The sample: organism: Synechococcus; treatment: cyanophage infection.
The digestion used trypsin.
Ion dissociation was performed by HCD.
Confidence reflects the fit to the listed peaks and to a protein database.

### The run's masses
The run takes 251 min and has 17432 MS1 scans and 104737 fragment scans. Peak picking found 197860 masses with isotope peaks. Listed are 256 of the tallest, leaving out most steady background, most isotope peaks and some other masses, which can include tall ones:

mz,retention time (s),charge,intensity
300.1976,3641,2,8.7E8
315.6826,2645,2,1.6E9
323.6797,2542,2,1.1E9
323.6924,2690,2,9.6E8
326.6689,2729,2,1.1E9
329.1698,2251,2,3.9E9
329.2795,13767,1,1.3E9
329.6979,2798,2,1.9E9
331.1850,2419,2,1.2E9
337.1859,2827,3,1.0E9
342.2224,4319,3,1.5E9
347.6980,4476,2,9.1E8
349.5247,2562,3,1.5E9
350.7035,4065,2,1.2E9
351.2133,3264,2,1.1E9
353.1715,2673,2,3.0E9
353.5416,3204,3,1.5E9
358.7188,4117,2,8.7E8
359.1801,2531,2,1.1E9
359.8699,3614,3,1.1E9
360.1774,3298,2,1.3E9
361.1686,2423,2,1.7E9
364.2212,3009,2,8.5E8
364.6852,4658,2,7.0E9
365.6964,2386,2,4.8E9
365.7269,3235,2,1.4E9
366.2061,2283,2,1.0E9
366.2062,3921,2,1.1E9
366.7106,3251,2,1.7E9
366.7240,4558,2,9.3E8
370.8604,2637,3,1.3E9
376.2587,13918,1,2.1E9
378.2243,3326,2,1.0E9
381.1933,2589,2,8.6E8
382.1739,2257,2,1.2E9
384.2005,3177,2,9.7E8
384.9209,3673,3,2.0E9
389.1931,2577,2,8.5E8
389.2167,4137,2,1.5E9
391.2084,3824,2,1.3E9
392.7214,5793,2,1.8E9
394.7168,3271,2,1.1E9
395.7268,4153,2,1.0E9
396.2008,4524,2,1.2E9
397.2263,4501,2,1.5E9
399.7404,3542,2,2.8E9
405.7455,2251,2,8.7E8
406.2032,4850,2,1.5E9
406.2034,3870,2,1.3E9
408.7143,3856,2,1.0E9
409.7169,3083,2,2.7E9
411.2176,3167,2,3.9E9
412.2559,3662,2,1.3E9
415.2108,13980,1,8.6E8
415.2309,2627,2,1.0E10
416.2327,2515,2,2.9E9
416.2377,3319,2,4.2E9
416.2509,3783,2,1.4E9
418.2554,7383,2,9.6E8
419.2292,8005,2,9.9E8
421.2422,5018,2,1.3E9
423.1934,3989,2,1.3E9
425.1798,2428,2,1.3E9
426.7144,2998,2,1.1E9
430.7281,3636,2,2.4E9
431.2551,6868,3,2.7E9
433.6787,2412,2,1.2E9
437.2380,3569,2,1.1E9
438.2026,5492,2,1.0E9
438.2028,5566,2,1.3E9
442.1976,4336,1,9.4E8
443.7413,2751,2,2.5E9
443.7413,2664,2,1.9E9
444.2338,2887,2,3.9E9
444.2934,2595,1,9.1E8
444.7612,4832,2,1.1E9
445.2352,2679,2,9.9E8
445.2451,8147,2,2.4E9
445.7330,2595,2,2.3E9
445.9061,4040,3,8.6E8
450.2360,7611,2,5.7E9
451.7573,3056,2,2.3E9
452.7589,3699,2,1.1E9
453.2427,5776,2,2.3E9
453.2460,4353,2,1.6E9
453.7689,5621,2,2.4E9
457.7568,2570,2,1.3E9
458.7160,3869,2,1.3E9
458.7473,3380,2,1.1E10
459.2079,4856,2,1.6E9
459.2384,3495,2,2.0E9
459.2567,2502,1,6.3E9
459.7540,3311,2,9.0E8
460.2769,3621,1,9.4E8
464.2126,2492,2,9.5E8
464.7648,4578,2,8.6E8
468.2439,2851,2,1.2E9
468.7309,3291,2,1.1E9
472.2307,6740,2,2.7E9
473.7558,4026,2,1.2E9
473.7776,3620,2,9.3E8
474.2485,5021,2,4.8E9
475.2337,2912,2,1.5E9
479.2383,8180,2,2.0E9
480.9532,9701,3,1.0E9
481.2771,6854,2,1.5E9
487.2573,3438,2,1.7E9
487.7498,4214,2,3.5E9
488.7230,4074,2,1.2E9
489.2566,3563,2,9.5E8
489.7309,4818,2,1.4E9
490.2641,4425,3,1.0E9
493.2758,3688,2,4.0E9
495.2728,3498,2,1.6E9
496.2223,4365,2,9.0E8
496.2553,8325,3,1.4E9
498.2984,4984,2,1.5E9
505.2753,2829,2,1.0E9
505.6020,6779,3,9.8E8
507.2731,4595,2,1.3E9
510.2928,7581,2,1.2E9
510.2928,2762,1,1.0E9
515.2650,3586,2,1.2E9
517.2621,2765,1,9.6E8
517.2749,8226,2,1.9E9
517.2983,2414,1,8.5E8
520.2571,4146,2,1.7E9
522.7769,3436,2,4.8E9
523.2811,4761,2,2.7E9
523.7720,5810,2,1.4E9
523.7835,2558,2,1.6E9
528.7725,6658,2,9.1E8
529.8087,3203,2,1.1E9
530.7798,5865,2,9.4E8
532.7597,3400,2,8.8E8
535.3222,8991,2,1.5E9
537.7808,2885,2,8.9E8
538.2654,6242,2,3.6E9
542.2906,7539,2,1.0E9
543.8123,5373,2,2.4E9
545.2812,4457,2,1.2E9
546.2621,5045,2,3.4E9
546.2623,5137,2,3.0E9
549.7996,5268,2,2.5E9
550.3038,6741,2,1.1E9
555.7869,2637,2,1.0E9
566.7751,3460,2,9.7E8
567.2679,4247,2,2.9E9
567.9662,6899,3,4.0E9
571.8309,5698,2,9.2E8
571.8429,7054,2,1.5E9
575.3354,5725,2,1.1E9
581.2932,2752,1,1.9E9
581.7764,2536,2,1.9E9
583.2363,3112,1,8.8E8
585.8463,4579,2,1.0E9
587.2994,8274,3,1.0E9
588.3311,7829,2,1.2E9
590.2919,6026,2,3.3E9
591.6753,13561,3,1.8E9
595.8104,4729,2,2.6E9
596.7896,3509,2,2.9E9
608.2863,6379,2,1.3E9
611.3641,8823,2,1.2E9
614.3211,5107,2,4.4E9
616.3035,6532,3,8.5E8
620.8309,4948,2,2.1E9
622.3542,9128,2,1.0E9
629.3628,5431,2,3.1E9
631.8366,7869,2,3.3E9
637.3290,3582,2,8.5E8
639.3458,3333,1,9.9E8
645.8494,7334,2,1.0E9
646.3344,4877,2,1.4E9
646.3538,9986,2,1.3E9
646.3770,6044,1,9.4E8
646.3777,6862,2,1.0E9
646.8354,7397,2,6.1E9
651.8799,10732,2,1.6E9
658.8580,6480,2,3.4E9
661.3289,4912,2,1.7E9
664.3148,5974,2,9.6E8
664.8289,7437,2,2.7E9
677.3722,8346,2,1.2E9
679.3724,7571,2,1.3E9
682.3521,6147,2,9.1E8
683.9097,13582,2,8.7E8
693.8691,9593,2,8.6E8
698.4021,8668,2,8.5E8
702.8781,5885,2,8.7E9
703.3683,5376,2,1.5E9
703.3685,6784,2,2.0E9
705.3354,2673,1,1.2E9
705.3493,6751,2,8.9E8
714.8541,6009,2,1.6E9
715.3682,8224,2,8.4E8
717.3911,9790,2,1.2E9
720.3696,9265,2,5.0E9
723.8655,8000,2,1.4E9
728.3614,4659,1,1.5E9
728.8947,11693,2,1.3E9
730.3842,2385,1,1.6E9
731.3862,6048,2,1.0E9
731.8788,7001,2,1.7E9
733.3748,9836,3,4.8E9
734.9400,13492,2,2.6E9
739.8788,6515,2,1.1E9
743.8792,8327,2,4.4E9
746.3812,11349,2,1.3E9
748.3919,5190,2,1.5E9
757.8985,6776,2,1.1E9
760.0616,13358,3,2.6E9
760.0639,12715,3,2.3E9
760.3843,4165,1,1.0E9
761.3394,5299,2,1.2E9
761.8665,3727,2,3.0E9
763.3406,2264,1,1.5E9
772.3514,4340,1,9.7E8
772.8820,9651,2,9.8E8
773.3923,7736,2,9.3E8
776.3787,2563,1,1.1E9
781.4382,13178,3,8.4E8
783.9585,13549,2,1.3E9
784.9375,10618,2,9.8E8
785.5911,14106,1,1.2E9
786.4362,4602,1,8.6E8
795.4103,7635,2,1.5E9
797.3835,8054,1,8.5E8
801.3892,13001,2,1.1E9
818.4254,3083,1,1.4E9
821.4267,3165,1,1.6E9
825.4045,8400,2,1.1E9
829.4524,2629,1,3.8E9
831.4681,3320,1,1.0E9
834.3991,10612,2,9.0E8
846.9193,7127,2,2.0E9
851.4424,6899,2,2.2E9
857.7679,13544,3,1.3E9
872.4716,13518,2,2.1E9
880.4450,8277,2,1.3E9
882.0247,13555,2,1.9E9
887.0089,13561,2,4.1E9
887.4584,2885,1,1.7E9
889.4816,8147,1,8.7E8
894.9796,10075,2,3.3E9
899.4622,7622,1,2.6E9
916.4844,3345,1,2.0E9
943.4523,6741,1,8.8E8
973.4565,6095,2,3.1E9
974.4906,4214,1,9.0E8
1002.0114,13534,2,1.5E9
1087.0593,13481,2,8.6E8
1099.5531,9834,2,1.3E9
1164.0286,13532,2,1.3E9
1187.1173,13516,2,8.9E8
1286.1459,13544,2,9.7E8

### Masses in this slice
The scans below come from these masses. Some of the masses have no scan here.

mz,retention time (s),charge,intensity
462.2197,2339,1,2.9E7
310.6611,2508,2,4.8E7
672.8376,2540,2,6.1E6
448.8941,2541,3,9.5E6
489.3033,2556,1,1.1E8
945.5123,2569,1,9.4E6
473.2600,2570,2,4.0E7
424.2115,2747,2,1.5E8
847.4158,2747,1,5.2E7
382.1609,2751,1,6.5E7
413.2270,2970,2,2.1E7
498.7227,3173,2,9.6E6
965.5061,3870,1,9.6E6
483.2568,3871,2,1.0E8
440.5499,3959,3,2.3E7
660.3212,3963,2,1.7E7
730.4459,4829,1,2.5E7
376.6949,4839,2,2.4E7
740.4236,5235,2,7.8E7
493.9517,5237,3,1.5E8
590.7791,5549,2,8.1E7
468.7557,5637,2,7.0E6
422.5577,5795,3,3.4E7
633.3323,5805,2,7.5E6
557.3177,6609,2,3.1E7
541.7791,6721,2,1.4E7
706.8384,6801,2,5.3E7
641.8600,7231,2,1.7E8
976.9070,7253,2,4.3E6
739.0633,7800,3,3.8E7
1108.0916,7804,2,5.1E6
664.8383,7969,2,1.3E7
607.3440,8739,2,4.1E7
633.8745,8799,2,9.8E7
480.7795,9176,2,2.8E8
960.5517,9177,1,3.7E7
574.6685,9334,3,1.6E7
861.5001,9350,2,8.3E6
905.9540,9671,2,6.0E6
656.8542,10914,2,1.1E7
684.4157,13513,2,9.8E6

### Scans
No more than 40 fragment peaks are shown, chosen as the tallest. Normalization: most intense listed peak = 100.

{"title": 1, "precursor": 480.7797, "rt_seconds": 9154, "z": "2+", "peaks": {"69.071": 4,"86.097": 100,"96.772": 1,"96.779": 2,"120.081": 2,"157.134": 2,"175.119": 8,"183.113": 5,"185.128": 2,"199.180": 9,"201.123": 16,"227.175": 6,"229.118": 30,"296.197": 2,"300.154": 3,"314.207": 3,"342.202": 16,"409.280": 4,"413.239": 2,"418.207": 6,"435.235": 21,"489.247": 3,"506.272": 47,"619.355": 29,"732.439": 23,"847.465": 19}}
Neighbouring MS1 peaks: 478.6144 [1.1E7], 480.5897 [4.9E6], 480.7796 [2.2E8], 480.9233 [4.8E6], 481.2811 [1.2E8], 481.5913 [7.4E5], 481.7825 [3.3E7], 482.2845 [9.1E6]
Best match: IDLLAPYR
Confidence: 0.99
Explained peaks: imm L/I at 86.097 | y4 at 506.272 | b2 at 229.118 | y5 at 619.355 | y6 at 732.439 | y3 at 435.235 | y7 at 847.465 | b3 at 342.202 | a2 at 201.123 | internal-LL-CO at 199.180 | y1 at 175.119 | internal-LL at 227.175 | y3-NH3 at 418.207 | a3 at 314.207 | y4-NH3 at 489.247 | internal-DLLA at 413.239 | internal-LA-CO at 157.134 | internal-LA at 185.128

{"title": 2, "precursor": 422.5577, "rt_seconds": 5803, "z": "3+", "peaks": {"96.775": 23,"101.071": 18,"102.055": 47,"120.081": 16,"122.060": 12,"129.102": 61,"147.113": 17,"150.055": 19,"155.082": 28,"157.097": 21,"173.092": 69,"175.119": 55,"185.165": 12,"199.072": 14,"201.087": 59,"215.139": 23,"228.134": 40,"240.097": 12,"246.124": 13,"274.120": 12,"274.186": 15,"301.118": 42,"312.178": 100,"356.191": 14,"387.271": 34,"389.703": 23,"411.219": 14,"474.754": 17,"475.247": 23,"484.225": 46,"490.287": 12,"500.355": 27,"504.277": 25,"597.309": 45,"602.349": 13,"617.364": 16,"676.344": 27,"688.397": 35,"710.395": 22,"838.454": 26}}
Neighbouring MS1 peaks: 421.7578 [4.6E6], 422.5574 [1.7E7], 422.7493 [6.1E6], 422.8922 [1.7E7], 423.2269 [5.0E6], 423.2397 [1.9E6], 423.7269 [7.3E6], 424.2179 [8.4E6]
Best match: AEVQQLLGDHR
Confidence: 0.99
Explained peaks: y2 at 312.178 | a2 at 173.092 | b2 at 201.087 | y1 at 175.119 | imm E at 102.055 | y4 at 484.225 | y5 at 597.309 | internal-VQ at 228.134 | y7 at 838.454 | y8-NH3^2+ at 475.247 | y6 at 710.395 | imm Q at 101.071 | y8-H2O^2+ at 474.754 | internal-VQQ at 356.191 | y7-NH3^2+ at 411.219

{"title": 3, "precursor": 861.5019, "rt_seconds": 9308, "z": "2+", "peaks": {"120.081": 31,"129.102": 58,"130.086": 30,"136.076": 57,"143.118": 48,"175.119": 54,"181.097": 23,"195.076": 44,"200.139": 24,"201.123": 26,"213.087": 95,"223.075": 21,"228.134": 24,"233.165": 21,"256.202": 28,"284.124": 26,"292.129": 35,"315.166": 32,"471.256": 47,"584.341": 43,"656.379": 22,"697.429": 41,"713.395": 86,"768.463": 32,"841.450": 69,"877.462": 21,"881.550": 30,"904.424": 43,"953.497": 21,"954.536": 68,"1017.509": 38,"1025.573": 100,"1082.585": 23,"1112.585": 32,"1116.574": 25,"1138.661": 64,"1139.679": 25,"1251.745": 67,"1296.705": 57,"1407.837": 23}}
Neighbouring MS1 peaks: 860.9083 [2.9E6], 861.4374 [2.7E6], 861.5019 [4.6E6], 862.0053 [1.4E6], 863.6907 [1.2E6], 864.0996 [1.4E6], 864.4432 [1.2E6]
Best match: KGDGILLALQGPEALAR
Confidence: 0.99
Explained peaks: y10 at 1025.573 | y7 at 713.395 | y8 at 841.450 | y9 at 954.536 | y12 at 1251.745 | y11 at 1138.661 | y1 at 175.119 | b5 at 471.256 | b6 at 584.341 | b7 at 697.429 | b8 at 768.463 | b9 at 881.550 | b3-NH3 at 284.124 | y11 iso1 at 1139.679 | y6 at 656.379

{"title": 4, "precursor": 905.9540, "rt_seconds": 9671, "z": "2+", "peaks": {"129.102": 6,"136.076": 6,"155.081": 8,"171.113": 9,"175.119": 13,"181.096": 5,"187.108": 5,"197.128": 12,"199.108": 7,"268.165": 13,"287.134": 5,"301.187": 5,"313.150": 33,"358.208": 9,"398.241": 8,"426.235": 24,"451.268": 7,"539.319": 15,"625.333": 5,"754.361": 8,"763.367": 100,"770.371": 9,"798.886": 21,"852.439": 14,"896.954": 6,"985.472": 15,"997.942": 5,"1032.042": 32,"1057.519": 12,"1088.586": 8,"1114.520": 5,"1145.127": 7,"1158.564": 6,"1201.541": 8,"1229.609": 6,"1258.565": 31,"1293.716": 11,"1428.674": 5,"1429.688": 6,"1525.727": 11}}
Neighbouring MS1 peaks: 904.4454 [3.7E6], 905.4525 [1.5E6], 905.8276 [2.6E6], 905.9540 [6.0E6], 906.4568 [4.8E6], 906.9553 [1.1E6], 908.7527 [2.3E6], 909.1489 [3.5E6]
Best match: LTAPGIGSQ[+0.9840]GGTGFDLYR
Confidence: 0.99
Explained peaks: y15^2+ at 763.367 | y12 at 1258.565 | y16^2+ at 798.886 | y9 at 985.472 | b3-H2O at 268.165 | y1 at 175.119 | b2-H2O at 197.128 | y15 at 1525.727 | internal-GI at 171.113 | y15-H2O^2+ at 754.361 | internal-PG at 155.081 | y11 at 1201.541 | y3 at 451.268 | precursor-H2O^2+ at 896.954 | imm Y at 136.076 | y14 iso1 at 1429.688 | y10 at 1114.520 | y14 at 1428.674

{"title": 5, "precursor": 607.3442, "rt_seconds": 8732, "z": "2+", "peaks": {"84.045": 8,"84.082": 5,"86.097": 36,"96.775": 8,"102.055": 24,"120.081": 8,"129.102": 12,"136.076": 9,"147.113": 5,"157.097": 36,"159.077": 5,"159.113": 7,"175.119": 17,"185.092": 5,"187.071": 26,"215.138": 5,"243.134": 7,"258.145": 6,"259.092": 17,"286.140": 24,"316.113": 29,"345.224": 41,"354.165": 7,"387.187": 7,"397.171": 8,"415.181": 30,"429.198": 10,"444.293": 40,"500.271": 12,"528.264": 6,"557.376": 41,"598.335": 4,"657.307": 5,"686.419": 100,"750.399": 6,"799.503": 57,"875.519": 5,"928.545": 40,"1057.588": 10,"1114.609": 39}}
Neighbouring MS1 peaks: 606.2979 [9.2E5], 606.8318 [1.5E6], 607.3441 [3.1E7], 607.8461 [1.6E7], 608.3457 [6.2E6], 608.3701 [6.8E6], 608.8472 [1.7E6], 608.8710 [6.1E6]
Best match: unknown

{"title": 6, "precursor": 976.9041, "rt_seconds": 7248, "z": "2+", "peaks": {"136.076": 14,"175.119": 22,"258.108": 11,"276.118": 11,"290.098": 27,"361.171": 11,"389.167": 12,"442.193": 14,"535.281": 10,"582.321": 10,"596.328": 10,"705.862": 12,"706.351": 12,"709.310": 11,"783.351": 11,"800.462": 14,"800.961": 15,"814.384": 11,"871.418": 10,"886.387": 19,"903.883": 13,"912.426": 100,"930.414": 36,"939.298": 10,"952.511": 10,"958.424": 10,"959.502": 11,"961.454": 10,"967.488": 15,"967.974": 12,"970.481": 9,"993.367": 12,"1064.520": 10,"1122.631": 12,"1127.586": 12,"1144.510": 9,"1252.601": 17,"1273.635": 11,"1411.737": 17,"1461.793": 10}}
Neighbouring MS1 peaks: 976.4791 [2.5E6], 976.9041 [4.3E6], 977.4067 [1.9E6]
Best match: no reliable match

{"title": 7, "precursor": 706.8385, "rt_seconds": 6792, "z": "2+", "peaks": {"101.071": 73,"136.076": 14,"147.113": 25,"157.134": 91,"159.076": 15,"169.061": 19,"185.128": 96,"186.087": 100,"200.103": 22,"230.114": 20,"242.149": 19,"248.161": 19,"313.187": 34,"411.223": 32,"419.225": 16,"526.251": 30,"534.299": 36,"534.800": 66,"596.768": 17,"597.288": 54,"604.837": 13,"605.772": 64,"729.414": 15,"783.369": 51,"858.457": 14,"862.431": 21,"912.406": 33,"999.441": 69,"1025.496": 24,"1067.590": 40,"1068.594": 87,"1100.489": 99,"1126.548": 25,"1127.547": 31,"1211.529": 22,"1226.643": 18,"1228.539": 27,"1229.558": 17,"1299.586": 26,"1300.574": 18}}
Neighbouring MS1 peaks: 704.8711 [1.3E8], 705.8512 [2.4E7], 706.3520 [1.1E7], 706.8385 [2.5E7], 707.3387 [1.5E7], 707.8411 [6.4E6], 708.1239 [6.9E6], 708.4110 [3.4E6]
Best match: IAQTSEWADYTK
Confidence: 0.99
Explained peaks: y9 at 1100.489 | b2 at 185.128 | a2 at 157.134 | imm Q at 101.071 | y8 at 999.441 | y10-H2O^2+ at 605.772 | y5 at 597.288 | y6 at 783.369 | b3 at 313.187 | y7 at 912.406 | y3 at 411.223 | y4 at 526.251 | y10 at 1228.539 | y11 at 1299.586 | y1 at 147.113 | internal-AQ at 200.103 | y10-NH3 at 1211.529 | internal-QT at 230.114 | y2 at 248.161 | y11 iso1 at 1300.574 | y10 iso1 at 1229.558 | imm Y at 136.076

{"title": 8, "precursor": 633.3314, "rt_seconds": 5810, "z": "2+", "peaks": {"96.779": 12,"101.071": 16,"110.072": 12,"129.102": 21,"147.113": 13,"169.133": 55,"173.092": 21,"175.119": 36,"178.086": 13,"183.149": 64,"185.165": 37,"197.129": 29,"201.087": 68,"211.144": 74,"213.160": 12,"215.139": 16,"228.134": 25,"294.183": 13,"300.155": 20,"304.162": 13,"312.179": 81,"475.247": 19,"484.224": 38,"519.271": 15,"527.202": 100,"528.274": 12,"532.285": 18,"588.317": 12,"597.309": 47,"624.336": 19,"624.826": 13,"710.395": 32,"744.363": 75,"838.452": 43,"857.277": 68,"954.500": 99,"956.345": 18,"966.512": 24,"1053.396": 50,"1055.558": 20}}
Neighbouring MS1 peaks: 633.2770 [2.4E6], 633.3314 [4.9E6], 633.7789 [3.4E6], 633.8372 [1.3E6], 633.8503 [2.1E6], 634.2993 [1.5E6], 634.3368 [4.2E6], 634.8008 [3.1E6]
The same neutral mass as scan 2, at another charge and at about the same time. Recurring here: that scan's b2, y1, y2, y4, y5, y6 and y7.
Best match: AEVQQLLGDHR
Confidence: 0.99
Explained peaks: y2 at 312.179 | b2 at 201.087 | y5 at 597.309 | y7 at 838.452 | y4 at 484.224 | y1 at 175.119 | y6 at 710.395 | internal-VQ at 228.134 | y8 at 966.512 | a2 at 173.092 | b3 at 300.155 | y8-NH3^2+ at 475.247 | imm Q at 101.071 | precursor-NH3^2+ at 624.826 | imm H at 110.072

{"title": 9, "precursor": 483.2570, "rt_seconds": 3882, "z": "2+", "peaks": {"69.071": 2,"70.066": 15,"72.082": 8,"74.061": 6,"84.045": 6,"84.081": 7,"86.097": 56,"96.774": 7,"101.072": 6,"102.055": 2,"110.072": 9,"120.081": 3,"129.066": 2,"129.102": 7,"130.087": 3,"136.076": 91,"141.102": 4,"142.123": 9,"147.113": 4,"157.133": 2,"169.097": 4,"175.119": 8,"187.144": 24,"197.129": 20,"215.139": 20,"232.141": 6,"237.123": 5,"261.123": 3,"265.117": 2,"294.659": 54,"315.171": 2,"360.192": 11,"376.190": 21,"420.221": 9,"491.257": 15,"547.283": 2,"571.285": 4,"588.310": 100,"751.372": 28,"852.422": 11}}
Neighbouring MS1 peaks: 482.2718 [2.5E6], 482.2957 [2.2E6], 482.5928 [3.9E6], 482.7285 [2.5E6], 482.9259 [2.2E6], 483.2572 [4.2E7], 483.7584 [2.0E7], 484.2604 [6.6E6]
Best match: ITYPASTGR
Confidence: 0.99
Explained peaks: y6 at 588.310 | imm Y at 136.076 | imm L/I at 86.097 | y6^2+ at 294.659 | y7 at 751.372 | a2 at 187.144 | y7^2+ at 376.190 | b2 at 215.139 | b2-H2O at 197.129 | imm P at 70.066 | y5 at 491.257 | y8 at 852.422 | b3-H2O at 360.192 | y4 at 420.221 | y1 at 175.119 | y2 at 232.141 | imm T at 74.061 | internal-TY-CO at 237.123 | internal-PA at 169.097 | internal-PA-CO at 141.102 | y6-NH3 at 571.285 | internal-YP at 261.123 | internal-TY at 265.117

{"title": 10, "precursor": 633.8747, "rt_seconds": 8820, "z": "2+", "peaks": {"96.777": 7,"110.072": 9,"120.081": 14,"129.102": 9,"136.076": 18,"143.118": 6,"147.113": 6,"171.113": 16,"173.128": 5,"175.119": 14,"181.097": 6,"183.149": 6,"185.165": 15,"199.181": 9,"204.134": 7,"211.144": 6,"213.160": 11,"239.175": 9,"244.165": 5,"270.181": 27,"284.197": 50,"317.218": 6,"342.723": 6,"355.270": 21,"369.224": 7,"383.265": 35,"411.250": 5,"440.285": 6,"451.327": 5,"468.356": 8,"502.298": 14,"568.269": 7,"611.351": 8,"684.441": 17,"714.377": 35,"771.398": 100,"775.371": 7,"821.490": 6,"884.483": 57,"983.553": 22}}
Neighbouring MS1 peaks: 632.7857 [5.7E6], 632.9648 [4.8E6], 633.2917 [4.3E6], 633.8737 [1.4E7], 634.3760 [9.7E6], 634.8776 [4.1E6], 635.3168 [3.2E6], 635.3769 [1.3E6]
Best match: IGIVLGPDGGALGK
Confidence: 0.99
Explained peaks: y9 at 771.398 | y10 at 884.483 | b3 at 284.197 | b4 at 383.265 | y8 at 714.377 | internal-GIV at 270.181 | y11 at 983.553 | a4 at 355.270 | b2 at 171.113 | internal-IV-CO at 185.165 | y6 at 502.298 | internal-IV at 213.160 | y1-H2O at 129.102 | y2 at 204.134 | a2 at 143.118 | y3 at 317.218 | y1 at 147.113

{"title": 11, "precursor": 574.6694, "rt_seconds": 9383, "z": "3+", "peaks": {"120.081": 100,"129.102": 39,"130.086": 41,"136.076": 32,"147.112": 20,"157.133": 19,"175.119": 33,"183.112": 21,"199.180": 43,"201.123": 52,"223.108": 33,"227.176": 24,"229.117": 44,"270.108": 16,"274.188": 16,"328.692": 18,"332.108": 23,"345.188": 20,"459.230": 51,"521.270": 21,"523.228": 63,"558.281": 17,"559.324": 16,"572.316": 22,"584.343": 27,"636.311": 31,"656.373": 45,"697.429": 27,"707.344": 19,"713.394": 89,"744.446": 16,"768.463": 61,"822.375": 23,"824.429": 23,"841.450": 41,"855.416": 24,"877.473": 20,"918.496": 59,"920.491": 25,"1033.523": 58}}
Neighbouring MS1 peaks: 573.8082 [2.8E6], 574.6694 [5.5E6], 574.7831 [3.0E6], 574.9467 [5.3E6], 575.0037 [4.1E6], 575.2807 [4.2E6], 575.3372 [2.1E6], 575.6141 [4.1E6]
Same neutral mass as scan 3, at another charge. The peaks in common include that scan's b6, b7, b8, y1, y6, y7 and y8.
Best match: KGDGILLALQGPEALAR
Confidence: 0.99
Explained peaks: y7 at 713.394 | b8 at 768.463 | y6 at 656.373 | y8 at 841.450 | y1 at 175.119 | b7 at 697.429 | b6 at 584.343 | y8-NH3 at 824.429 | y6^2+ at 328.692 | y5 at 559.324

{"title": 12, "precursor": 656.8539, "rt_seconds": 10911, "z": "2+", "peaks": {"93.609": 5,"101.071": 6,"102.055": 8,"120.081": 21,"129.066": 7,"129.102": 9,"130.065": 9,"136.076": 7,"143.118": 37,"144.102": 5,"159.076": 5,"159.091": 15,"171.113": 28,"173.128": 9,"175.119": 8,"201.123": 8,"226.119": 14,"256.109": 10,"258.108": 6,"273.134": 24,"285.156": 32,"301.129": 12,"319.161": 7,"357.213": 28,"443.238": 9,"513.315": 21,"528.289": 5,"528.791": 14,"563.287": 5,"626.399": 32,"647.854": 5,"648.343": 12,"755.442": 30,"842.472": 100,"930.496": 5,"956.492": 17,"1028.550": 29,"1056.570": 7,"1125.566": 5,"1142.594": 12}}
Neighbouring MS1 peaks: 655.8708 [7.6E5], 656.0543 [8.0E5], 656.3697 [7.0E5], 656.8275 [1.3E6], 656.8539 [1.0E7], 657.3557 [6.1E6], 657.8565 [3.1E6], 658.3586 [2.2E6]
Best match: GLNWSELRPQL
Confidence: 0.99
Explained peaks: y7 at 842.472 | a2 at 143.118 | b3 at 285.156 | y5 at 626.399 | y6 at 755.442 | y8 at 1028.550 | y3 at 357.213 | b2 at 171.113 | internal-NW-CO at 273.134 | y4 at 513.315 | b8 at 956.492 | imm W at 159.091 | internal-PQ at 226.119 | internal-NW at 301.129 | precursor-NH3^2+ at 648.343 | y9 at 1142.594 | imm E at 102.055 | imm Q at 101.071 | precursor-H2O^2+ at 647.854 | y9-NH3 at 1125.566 | y9-NH3^2+ at 563.287

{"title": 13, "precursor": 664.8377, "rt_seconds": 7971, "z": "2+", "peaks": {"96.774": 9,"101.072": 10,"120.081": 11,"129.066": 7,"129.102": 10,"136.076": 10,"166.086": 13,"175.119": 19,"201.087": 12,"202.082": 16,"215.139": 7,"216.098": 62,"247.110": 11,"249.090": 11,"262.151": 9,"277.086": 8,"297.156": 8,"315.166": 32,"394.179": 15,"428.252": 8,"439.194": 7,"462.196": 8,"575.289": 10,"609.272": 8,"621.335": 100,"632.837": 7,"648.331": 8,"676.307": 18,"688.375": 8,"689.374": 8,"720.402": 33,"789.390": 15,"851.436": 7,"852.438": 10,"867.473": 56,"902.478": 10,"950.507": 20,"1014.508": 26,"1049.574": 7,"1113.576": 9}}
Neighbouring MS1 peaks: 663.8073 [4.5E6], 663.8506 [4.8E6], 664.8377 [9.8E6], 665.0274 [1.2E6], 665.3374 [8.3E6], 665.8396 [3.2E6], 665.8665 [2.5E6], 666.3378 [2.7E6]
Best match: TNVM[+15.9949]FVPYVSR
Confidence: 0.99
Explained peaks: y5 at 621.335 | b2 at 216.098 | y7 at 867.473 | y6 at 720.402 | b3 at 315.166 | y8 at 1014.508 | y8-CH4SO at 950.507 | y1 at 175.119 | internal-VM[+15.9949]F at 394.179 | imm F at 120.081 | internal-VM[+15.9949] at 247.110 | imm Y at 136.076 | y2 at 262.151 | y9 at 1113.576 | b5 at 609.272 | b3-H2O at 297.156 | b4 at 462.196 | precursor-CH4SO^2+ at 632.837 | y9-CH4SO at 1049.574

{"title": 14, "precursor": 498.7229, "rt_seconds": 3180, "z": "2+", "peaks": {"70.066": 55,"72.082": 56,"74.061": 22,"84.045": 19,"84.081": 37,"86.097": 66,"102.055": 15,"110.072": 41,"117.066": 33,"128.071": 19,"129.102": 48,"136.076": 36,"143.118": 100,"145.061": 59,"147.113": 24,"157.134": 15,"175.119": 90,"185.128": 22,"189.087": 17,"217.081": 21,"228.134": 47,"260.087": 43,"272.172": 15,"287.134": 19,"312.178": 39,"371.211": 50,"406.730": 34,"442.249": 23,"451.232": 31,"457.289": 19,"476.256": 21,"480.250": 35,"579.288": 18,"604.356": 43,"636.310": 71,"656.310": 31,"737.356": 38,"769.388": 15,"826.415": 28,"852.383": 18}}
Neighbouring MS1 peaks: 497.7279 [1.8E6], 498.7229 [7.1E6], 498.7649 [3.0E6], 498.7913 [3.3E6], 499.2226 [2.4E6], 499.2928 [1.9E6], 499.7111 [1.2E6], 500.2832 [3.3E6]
Best match: SGDTGQFER
Confidence: 0.99
Explained peaks: y1 at 175.119 | y5 at 636.310 | b2 at 145.061 | b3 at 260.087 | y6 at 737.356 | a2 at 117.066 | y3 at 451.232 | imm T at 74.061 | imm E-H2O at 84.045 | y2-NH3 at 287.134 | y4 at 579.288 | y7 at 852.383 | imm E at 102.055

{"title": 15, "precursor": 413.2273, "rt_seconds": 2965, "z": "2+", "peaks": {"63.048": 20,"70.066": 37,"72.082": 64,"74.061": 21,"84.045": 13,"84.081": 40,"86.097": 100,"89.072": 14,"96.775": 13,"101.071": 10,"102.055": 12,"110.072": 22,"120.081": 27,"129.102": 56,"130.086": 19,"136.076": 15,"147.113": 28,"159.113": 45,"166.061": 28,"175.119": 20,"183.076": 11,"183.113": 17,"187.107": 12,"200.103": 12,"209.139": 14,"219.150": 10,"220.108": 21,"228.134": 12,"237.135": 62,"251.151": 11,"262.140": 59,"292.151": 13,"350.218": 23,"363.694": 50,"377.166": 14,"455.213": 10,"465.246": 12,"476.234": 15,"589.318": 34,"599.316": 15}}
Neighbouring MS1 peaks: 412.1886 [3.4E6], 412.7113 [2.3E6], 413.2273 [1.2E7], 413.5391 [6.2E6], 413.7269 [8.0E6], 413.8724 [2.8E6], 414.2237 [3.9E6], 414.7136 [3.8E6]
Best match: VHLVDDK
Confidence: 0.99
Explained peaks: imm L/I at 86.097 | imm V at 72.082 | b2 at 237.135 | y2 at 262.140 | y1-H2O at 129.102 | y6^2+ at 363.694 | imm K-NH3 at 84.081 | y5 at 589.318 | y1 at 147.113 | b3 at 350.218 | imm H at 110.072 | y1-NH3 at 130.086 | y4 at 476.234 | y3 at 377.166 | a2 at 209.139 | internal-HLVD at 465.246 | internal-HL at 251.151

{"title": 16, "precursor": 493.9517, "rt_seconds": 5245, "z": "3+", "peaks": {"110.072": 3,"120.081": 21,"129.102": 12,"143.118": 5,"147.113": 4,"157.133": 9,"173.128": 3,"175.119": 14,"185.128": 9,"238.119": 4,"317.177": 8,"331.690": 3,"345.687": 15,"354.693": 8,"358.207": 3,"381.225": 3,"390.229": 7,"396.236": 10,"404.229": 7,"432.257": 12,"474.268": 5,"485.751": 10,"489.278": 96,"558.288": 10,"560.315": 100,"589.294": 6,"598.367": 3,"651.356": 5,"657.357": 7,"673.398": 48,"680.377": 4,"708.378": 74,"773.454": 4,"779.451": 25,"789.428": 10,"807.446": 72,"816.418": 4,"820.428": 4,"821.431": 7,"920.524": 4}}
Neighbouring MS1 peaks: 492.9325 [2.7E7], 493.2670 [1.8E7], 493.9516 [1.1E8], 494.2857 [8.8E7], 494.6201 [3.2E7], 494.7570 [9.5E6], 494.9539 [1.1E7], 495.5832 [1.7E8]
Best match: RPAAPGTGVIAGGSIR
Confidence: 0.99
Explained peaks: y6 at 560.315 | y5 at 489.278 | b8 at 708.378 | b9 at 807.446 | y7 at 673.398 | a9 at 779.451 | b8-H2O^2+ at 345.687 | y1 at 175.119 | y4 at 432.257 | b4 at 396.236 | internal-IA at 185.128 | internal-IA-CO at 157.133 | b8^2+ at 354.693 | b7-H2O^2+ at 317.177 | b9^2+ at 404.229 | b7 at 651.356 | a8 at 680.377 | b10 at 920.524 | y3-NH3 at 358.207

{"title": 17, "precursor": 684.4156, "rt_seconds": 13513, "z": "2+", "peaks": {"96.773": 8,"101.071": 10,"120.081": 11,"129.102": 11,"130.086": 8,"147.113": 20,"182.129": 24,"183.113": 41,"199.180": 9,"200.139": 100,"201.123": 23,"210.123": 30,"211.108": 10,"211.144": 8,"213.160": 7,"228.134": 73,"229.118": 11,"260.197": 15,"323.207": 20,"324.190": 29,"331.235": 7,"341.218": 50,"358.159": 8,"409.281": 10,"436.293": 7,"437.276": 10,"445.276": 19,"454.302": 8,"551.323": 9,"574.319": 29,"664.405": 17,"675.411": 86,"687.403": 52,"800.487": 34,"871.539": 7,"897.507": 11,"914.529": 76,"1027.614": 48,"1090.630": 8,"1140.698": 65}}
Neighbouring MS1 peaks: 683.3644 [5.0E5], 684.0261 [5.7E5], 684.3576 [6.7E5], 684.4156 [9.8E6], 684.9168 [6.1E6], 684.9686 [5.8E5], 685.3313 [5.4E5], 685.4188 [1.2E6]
Best match: QVLLNLLENALK
Confidence: 0.50
Could also be: QVLLNLIENALK [0.50]
The sequence fits with Ile and with Leu.
Explained peaks (first sequence): a2 at 200.139 | precursor-H2O^2+ at 675.411 | y8 at 914.529 | b2 at 228.134 | y10 at 1140.698 | y6 at 687.403 | b3 at 341.218 | y9 at 1027.614 | y7 at 800.487 | b2-H2O at 210.123 | y5 at 574.319 | b3-NH3 at 324.190 | y1 at 147.113 | b3-H2O at 323.207 | y4 at 445.276 | b6-NH3 at 664.405 | y2 at 260.197 | y8-NH3 at 897.507 | y1-H2O at 129.102 | a1 at 101.071 | b4-NH3 at 437.276 | b2-NH3 at 211.108 | b5-NH3 at 551.323 | y1-NH3 at 130.086 | b10-H2O at 1090.630 | b4 at 454.302 | internal-VL at 213.160 | b4-H2O at 436.293 | y3 at 331.235

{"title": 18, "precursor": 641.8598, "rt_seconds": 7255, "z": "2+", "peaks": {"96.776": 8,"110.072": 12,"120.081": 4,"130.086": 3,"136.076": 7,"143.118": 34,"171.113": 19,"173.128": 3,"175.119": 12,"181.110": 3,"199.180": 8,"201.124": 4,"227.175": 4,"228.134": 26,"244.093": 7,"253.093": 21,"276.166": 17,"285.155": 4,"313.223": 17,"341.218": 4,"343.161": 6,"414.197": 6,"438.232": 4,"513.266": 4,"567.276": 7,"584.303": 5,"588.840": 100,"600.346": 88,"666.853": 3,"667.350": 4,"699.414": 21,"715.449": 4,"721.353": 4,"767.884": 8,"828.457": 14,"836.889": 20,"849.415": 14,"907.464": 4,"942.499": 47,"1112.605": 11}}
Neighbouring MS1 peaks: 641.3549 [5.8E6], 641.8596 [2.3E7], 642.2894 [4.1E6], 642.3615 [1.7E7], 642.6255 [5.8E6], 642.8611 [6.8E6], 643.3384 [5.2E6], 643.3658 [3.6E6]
Best match: AVGINEVPSGLAR
Confidence: 0.99
Explained peaks: y6 at 600.346 | y9 at 942.499 | a2 at 143.118 | b3 at 228.134 | y7 at 699.414 | b2 at 171.113 | a4 at 313.223 | y8 at 828.457 | y1 at 175.119 | y11 at 1112.605 | internal-NE at 244.093 | b6-NH3 at 567.276 | internal-GINE at 414.197 | internal-NEV at 343.161 | b6 at 584.303 | b4 at 341.218 | b5-NH3 at 438.232 | internal-GIN at 285.155

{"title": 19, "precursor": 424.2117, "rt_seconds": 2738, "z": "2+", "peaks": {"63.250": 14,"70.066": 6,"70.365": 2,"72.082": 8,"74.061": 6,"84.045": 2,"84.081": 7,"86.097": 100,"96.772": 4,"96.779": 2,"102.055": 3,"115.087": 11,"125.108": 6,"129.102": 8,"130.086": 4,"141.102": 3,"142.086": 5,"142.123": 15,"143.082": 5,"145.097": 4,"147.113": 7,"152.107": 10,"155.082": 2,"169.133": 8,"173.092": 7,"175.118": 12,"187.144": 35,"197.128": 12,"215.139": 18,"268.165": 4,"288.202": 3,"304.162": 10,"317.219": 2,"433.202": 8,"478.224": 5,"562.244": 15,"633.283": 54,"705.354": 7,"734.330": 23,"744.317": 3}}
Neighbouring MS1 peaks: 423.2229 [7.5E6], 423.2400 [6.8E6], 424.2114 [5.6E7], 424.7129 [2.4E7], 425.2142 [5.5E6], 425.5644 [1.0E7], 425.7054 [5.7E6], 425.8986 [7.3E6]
Best match: LTAEEER
Confidence: 0.99
Explained peaks: imm L/I at 86.097 | y5 at 633.283 | a2 at 187.144 | y6 at 734.330 | b2 at 215.139 | y4 at 562.244 | y1 at 175.118 | b2-H2O at 197.128 | y2 at 304.162 | y3 at 433.202 | internal-TA at 173.092 | imm T at 74.061 | internal-TA-CO at 145.097 | b3-H2O at 268.165 | imm E at 102.055 | internal-TA-H2O at 155.082 | imm E-H2O at 84.045

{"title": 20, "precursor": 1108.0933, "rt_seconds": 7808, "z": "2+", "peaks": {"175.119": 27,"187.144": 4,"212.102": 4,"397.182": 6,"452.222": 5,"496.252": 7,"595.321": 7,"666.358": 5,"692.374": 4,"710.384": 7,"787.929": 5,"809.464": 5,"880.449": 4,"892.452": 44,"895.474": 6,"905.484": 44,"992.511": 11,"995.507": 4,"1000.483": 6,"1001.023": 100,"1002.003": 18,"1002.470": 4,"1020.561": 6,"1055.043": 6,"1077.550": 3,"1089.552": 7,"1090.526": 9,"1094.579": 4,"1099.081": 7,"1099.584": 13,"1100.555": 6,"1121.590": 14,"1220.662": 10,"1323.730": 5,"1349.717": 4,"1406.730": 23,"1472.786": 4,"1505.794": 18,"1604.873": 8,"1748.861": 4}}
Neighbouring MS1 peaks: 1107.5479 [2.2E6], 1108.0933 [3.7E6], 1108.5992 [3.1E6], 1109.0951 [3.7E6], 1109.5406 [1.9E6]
Best match: TLPNGQVVGEVTKPETINYR
Confidence: 0.99
Explained peaks: y18^2+ at 1001.023 | y7 at 892.452 | y1 at 175.119 | y12 at 1406.730 | y13 at 1505.794 | y9 at 1121.590 | precursor-NH3^2+ at 1099.584 | y18-NH3^2+ at 992.511 | y10 at 1220.662 | y14 at 1604.873 | b7 at 710.384 | precursor-H2O^2+ at 1099.081 | internal-PNGQV at 496.252 | internal-PNGQVV at 595.321 | y8 at 1020.561 | internal-PNGQ at 397.182 | y16^2+ at 895.474 | b8 at 809.464 | y5 at 666.358 | b13 at 1323.730 | y3 at 452.222 | y11 at 1349.717 | b7-H2O at 692.374 | a2 at 187.144 | b10 at 995.507 | internal-PN at 212.102 | b11 at 1094.579 | b11-NH3 at 1077.550

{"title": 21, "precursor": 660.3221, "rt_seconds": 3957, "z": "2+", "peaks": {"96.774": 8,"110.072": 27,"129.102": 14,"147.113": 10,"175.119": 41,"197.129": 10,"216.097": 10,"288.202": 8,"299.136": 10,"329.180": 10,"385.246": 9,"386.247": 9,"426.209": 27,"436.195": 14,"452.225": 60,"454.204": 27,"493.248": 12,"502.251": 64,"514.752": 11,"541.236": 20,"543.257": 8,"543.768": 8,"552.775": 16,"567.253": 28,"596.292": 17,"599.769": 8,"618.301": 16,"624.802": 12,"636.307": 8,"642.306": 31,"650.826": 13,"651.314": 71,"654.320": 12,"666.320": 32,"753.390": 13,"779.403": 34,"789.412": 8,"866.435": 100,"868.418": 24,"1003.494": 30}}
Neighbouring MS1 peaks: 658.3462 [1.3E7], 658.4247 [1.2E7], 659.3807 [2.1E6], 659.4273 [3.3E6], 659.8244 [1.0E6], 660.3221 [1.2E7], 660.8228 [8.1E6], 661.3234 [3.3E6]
Best match: AGSTHSLVDYNR
Confidence: 0.99
Explained peaks: y7 at 866.435 | precursor-H2O^2+ at 651.314 | y8^2+ at 502.251 | y3 at 452.225 | y1 at 175.119 | y6 at 779.403 | y5 at 666.320 | y8 at 1003.494 | y4 at 567.253 | b5 at 454.204 | a5 at 426.209 | imm H at 110.072 | b9 at 868.418 | b6 at 541.236 | y10^2+ at 596.292 | y9^2+ at 552.775 | b5-H2O at 436.195 | b8 at 753.390 | y8-H2O^2+ at 493.248 | y11^2+ at 624.802 | b7 at 654.320 | b3 at 216.097 | b4-H2O at 299.136 | y9-H2O^2+ at 543.768 | b7-H2O at 636.307

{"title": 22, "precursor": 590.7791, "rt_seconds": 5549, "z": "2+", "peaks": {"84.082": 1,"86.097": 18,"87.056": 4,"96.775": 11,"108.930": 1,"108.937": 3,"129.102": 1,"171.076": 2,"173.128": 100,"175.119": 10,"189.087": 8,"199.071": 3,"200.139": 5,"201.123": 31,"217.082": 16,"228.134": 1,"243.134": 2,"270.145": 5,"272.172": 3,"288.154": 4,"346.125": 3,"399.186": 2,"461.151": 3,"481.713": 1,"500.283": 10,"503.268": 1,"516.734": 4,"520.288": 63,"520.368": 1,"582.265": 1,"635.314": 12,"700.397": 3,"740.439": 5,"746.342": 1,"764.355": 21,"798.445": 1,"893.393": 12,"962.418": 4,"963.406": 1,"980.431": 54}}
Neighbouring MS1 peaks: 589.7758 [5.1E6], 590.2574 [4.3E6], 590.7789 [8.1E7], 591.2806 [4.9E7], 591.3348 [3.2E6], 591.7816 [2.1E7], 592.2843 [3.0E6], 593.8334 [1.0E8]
Best match: SLSEEDPTFR
Confidence: 0.99
Explained peaks: a2 at 173.128 | y4 at 520.288 | y8 at 980.431 | b2 at 201.123 | y6 at 764.355 | imm L/I at 86.097 | internal-SE at 217.082 | y5 at 635.314 | y7 at 893.393 | y1 at 175.119 | internal-SE-CO at 189.087 | b3-H2O at 270.145 | b3 at 288.154 | y8-H2O at 962.418 | internal-SEE at 346.125 | internal-SE-H2O at 199.071 | internal-SEED at 461.151 | b4-H2O at 399.186 | precursor-NH3^2+ at 582.265 | y6-H2O at 746.342 | y8-NH3 at 963.406 | y8-H2O^2+ at 481.713

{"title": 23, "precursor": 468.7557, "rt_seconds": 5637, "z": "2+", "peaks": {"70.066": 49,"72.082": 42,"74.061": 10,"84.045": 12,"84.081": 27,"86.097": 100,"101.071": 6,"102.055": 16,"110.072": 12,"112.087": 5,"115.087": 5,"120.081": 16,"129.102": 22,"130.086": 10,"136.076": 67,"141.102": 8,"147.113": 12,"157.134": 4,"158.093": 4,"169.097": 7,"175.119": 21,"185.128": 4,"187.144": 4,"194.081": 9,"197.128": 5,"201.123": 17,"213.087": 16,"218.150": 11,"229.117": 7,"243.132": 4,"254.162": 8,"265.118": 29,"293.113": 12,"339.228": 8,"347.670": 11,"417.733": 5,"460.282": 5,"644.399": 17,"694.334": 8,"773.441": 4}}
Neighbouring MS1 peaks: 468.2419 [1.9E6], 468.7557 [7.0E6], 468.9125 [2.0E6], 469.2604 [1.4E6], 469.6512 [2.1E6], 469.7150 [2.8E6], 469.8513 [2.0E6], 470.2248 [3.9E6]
Best match: YEALLEAK
Confidence: 0.99
Explained peaks: imm L/I at 86.097 | imm Y at 136.076 | a2 at 265.118 | imm K-NH3 at 84.081 | y1-H2O at 129.102 | y6 at 644.399 | y2-NH3 at 201.123 | imm E at 102.055 | b2 at 293.113 | y1 at 147.113 | imm E-H2O at 84.045 | y2 at 218.150 | y1-NH3 at 130.086 | y4 at 460.282 | y7 at 773.441 | internal-LE at 243.132 | internal-AL-CO at 157.134 | internal-AL at 185.128

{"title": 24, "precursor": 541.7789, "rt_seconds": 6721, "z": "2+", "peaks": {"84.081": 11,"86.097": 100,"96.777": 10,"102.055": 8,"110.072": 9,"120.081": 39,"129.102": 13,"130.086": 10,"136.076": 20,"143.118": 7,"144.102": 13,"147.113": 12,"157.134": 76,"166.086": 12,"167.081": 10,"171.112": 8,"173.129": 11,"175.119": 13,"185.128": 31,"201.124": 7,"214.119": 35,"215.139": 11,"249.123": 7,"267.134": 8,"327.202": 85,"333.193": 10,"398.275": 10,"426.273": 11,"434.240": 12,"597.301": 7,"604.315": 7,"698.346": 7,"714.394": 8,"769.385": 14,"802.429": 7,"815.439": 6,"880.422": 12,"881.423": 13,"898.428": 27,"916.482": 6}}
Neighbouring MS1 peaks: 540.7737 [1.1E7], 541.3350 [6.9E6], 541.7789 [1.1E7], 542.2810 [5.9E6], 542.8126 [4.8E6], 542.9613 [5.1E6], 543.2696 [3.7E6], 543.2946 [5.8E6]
Best match: ALEATYTWK
Confidence: 0.99
Explained peaks: imm L/I at 86.097 | a2 at 157.134 | b2 at 185.128 | y7 at 898.428 | imm Y at 136.076 | y6 at 769.385 | y1-H2O at 129.102 | y7-H2O iso1 at 881.423 | y7-H2O at 880.422 | y3 at 434.240 | y1 at 147.113 | imm K-NH3 at 84.081 | y1-NH3 at 130.086 | y2 at 333.193 | imm E at 102.055 | y4 at 597.301 | y5 at 698.346

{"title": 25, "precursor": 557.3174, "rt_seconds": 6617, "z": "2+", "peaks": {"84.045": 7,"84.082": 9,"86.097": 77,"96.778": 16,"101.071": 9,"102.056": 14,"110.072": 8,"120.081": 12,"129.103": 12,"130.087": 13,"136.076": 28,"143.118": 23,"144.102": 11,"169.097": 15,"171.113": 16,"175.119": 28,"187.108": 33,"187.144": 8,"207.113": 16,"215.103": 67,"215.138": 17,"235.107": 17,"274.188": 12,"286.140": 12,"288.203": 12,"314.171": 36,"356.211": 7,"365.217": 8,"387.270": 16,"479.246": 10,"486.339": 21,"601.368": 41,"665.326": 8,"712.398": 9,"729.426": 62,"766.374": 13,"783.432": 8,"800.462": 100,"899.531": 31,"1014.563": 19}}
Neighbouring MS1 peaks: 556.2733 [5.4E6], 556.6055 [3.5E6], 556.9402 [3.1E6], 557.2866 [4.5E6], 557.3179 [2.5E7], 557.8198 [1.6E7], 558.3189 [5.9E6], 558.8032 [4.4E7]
Best match: VDVAQDVIVR
Confidence: 0.99
Explained peaks: y7 at 800.462 | imm L/I at 86.097 | b2 at 215.103 | y6 at 729.426 | y5 at 601.368 | b3 at 314.171 | a2 at 187.108 | y8 at 899.531 | y1 at 175.119 | internal-VA-CO at 143.118 | y4 at 486.339 | y9 at 1014.563 | y3 at 387.270 | internal-VA at 171.113 | y2 at 274.188 | internal-DVA at 286.140 | y6-NH3 at 712.398 | imm Q at 101.071 | y6^2+ at 365.217 | y7-NH3 at 783.432 | y6-H2O^2+ at 356.211 | imm Q-NH3 at 84.045

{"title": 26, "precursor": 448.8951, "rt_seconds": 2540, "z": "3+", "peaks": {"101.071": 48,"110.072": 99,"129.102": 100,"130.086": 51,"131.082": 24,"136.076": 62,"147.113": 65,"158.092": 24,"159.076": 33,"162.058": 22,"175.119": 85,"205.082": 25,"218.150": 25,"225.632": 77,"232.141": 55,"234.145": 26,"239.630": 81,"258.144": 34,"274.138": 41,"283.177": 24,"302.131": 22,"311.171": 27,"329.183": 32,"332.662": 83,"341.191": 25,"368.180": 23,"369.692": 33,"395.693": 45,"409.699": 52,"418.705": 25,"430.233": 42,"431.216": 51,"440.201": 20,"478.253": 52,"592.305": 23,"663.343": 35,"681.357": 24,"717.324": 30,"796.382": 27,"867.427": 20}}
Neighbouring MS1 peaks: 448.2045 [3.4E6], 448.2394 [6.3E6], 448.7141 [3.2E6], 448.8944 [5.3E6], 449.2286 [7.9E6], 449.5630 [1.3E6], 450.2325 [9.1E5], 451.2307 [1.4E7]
Best match: RPSHADATYQAK
Confidence: 0.99
Explained peaks: y1-H2O at 129.102 | imm H at 110.072 | b6^2+ at 332.662 | b4^2+ at 239.630 | y1 at 147.113 | imm Y at 136.076 | b4 at 478.253 | b8-H2O^2+ at 409.699 | y1-NH3 at 130.086 | imm Q at 101.071 | y6-H2O at 663.343 | y3-NH3 at 329.183 | y7 at 796.382 | y2 at 218.150 | b8^2+ at 418.705 | b3 at 341.191 | y6 at 681.357 | y5-H2O at 592.305 | b7^2+ at 368.180 | y8 at 867.427

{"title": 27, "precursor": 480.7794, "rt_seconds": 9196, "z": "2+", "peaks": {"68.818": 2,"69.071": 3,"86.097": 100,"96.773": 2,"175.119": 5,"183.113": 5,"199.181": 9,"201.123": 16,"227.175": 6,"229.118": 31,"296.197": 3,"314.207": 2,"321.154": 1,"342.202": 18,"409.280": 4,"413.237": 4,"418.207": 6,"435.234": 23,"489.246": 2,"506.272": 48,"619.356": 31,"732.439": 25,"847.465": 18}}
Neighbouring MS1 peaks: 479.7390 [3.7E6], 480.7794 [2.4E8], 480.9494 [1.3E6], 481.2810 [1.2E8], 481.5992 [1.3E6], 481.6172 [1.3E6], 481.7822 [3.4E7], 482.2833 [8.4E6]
Same precursor as scan 1. Shared peaks include that scan's b2, b3, y1, y3, y4, y5, y6 and y7.
Best match: IDLLAPYR
Confidence: 0.99
Explained peaks: imm L/I at 86.097 | y4 at 506.272 | y5 at 619.356 | b2 at 229.118 | y6 at 732.439 | y3 at 435.234 | y7 at 847.465 | b3 at 342.202 | a2 at 201.123 | internal-LL-CO at 199.181 | internal-LL at 227.175 | y3-NH3 at 418.207 | y1 at 175.119 | internal-DLLA at 413.237 | y4-NH3 at 489.246 | a3 at 314.207 | y2-NH3 at 321.154

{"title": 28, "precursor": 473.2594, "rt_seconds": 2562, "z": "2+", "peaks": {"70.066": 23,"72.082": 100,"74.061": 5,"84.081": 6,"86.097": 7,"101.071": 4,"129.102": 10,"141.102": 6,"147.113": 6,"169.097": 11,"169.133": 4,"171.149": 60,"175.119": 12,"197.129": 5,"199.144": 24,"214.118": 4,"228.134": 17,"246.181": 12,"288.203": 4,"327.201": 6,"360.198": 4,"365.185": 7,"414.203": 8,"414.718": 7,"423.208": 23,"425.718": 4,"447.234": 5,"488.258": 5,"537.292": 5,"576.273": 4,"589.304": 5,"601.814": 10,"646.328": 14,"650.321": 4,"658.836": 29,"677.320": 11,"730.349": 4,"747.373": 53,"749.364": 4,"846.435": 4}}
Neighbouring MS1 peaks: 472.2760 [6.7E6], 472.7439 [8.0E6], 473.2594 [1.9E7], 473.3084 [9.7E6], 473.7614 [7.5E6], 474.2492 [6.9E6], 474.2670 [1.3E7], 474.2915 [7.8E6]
Best match: VVTGTQANR
Confidence: 0.99
Explained peaks: imm V at 72.082 | a2 at 171.149 | y7 at 747.373 | b2 at 199.144 | y6 at 646.328 | y1 at 175.119 | y7-H2O^2+ at 365.185 | y8-H2O^2+ at 414.718 | imm T at 74.061 | y4 at 488.258 | y5 at 589.304 | y7-NH3 at 730.349 | y8 at 846.435 | imm Q at 101.071 | y3 at 360.198

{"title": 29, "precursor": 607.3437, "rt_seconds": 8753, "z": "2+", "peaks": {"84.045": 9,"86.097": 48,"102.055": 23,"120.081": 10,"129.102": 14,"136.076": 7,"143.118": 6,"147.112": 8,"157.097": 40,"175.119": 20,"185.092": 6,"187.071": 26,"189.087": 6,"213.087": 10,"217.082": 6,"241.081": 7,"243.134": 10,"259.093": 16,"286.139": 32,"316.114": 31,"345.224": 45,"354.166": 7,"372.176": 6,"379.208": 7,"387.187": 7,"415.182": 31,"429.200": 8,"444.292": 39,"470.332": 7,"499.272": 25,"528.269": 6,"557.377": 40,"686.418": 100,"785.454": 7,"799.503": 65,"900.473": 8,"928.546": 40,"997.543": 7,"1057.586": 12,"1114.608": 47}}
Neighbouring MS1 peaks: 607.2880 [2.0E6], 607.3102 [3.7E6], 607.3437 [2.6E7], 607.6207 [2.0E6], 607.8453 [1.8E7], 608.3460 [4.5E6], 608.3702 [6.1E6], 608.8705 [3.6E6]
Best match: no reliable match

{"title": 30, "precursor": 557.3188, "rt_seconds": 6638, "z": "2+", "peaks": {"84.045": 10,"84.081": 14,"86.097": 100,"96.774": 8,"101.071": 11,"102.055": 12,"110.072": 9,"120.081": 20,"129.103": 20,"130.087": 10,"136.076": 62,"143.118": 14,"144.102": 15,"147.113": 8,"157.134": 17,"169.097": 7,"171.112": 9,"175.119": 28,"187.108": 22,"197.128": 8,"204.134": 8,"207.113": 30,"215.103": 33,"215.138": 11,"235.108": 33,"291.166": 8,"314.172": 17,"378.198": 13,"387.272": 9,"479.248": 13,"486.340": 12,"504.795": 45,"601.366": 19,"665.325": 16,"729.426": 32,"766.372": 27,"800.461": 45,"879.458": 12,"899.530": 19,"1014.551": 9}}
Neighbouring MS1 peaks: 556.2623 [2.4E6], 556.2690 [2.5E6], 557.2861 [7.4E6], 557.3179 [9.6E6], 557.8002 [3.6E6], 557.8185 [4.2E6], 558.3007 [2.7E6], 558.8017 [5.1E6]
The same precursor as scan 25 and at about the same time. The peaks in common include that scan's y1, y3, y4, y5, y6, y7, y8 and y9.
Best match: VDVAQDVIVR
Confidence: 0.99
Explained peaks: imm L/I at 86.097 | y7 at 800.461 | b2 at 215.103 | y6 at 729.426 | y1 at 175.119 | a2 at 187.108 | y8 at 899.530 | y5 at 601.366 | b3 at 314.172 | internal-VA-CO at 143.118 | y4 at 486.340 | imm Q at 101.071 | imm Q-NH3 at 84.045 | y9 at 1014.551 | y3 at 387.272 | internal-VA at 171.112

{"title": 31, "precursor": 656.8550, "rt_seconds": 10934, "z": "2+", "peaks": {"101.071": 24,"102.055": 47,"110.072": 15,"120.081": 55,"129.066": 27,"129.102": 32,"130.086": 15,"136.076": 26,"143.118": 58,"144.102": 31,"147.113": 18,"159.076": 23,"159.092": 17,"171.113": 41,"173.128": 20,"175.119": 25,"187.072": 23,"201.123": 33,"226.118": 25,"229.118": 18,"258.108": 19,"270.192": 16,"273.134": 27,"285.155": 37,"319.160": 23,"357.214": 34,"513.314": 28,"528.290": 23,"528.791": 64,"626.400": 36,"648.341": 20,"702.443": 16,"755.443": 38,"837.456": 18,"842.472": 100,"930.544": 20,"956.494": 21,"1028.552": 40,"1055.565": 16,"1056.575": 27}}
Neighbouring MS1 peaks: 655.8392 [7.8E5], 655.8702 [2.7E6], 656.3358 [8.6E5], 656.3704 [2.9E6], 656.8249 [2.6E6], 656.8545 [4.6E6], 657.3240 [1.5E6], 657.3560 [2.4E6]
Same precursor as scan 12 and at about the same time. Recurring here: that scan's b3, b8, y3, y4, y5, y6, y7 and y8.
Best match: GLNWSELRPQL
Confidence: 0.99
Explained peaks: y7 at 842.472 | a2 at 143.118 | imm E at 102.055 | b2 at 171.113 | y8 at 1028.552 | y6 at 755.443 | b3 at 285.155 | y5 at 626.400 | y3 at 357.214 | y4 at 513.314 | imm Q at 101.071 | b8 at 956.494 | precursor-NH3^2+ at 648.341 | imm W at 159.092

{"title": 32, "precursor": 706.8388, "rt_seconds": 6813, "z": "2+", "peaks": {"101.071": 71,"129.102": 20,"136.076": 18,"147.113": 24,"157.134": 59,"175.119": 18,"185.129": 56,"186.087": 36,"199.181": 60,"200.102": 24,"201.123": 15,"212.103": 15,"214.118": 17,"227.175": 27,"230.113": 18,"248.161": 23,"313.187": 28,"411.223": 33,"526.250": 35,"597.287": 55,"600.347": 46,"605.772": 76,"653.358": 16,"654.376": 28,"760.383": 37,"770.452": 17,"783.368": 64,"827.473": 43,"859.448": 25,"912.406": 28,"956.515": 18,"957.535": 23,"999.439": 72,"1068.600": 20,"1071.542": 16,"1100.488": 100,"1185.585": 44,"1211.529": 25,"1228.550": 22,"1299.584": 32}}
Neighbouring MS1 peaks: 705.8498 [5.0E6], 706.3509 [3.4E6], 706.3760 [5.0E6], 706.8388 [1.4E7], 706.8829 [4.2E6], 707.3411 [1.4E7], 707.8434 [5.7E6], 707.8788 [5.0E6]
The same precursor as scan 7 and at about the same time. Shared peaks include scan 7's y4, y5, y6, y7, y8, y9, y10 and y11.
Best match: IAQTSEWADYTK
Confidence: 0.99
Explained peaks: y9 at 1100.488 | y10-H2O^2+ at 605.772 | y8 at 999.439 | imm Q at 101.071 | y6 at 783.368 | a2 at 157.134 | b2 at 185.129 | y5 at 597.287 | y4 at 526.250 | y3 at 411.223 | y11 at 1299.584 | y7 at 912.406 | b3 at 313.187 | y10-NH3 at 1211.529 | y1 at 147.113 | internal-AQ at 200.102 | y2 at 248.161 | y10 at 1228.550 | y1-H2O at 129.102 | imm Y at 136.076 | internal-QT at 230.113 | internal-QT-H2O at 212.103

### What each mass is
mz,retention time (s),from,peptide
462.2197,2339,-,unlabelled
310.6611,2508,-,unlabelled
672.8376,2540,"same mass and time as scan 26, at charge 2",RPSHADATYQAK
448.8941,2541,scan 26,RPSHADATYQAK
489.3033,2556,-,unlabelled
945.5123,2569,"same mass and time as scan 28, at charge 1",VVTGTQANR
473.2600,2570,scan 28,VVTGTQANR
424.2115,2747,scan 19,LTAEEER
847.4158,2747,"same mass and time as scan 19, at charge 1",LTAEEER
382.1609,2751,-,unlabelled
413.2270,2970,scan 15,VHLVDDK
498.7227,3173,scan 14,SGDTGQFER
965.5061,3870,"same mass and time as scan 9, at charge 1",ITYPASTGR
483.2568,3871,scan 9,ITYPASTGR
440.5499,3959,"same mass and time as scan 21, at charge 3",AGSTHSLVDYNR
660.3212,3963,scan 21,AGSTHSLVDYNR
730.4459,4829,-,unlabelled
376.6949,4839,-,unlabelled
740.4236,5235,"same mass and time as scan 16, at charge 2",RPAAPGTGVIAGGSIR
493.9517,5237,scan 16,RPAAPGTGVIAGGSIR
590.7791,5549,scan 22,SLSEEDPTFR
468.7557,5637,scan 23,YEALLEAK
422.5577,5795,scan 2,AEVQQLLGDHR
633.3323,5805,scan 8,AEVQQLLGDHR
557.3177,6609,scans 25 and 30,VDVAQDVIVR
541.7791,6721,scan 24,ALEATYTWK
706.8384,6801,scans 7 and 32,IAQTSEWADYTK
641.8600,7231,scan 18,AVGINEVPSGLAR
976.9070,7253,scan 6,unlabelled
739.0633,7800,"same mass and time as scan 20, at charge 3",TLPNGQVVGEVTKPETINYR
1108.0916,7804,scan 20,TLPNGQVVGEVTKPETINYR
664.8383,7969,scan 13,TNVM[+15.9949]FVPYVSR
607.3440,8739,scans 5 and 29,unlabelled
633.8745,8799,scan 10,IGIVLGPDGGALGK
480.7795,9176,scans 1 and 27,IDLLAPYR
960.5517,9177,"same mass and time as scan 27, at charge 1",IDLLAPYR
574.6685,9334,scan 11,KGDGILLALQGPEALAR
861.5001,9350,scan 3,KGDGILLALQGPEALAR
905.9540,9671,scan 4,LTAPGIGSQ[+0.9840]GGTGFDLYR
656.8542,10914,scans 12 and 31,GLNWSELRPQL
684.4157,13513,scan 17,QVLLNLLENALK (I or L uncertain)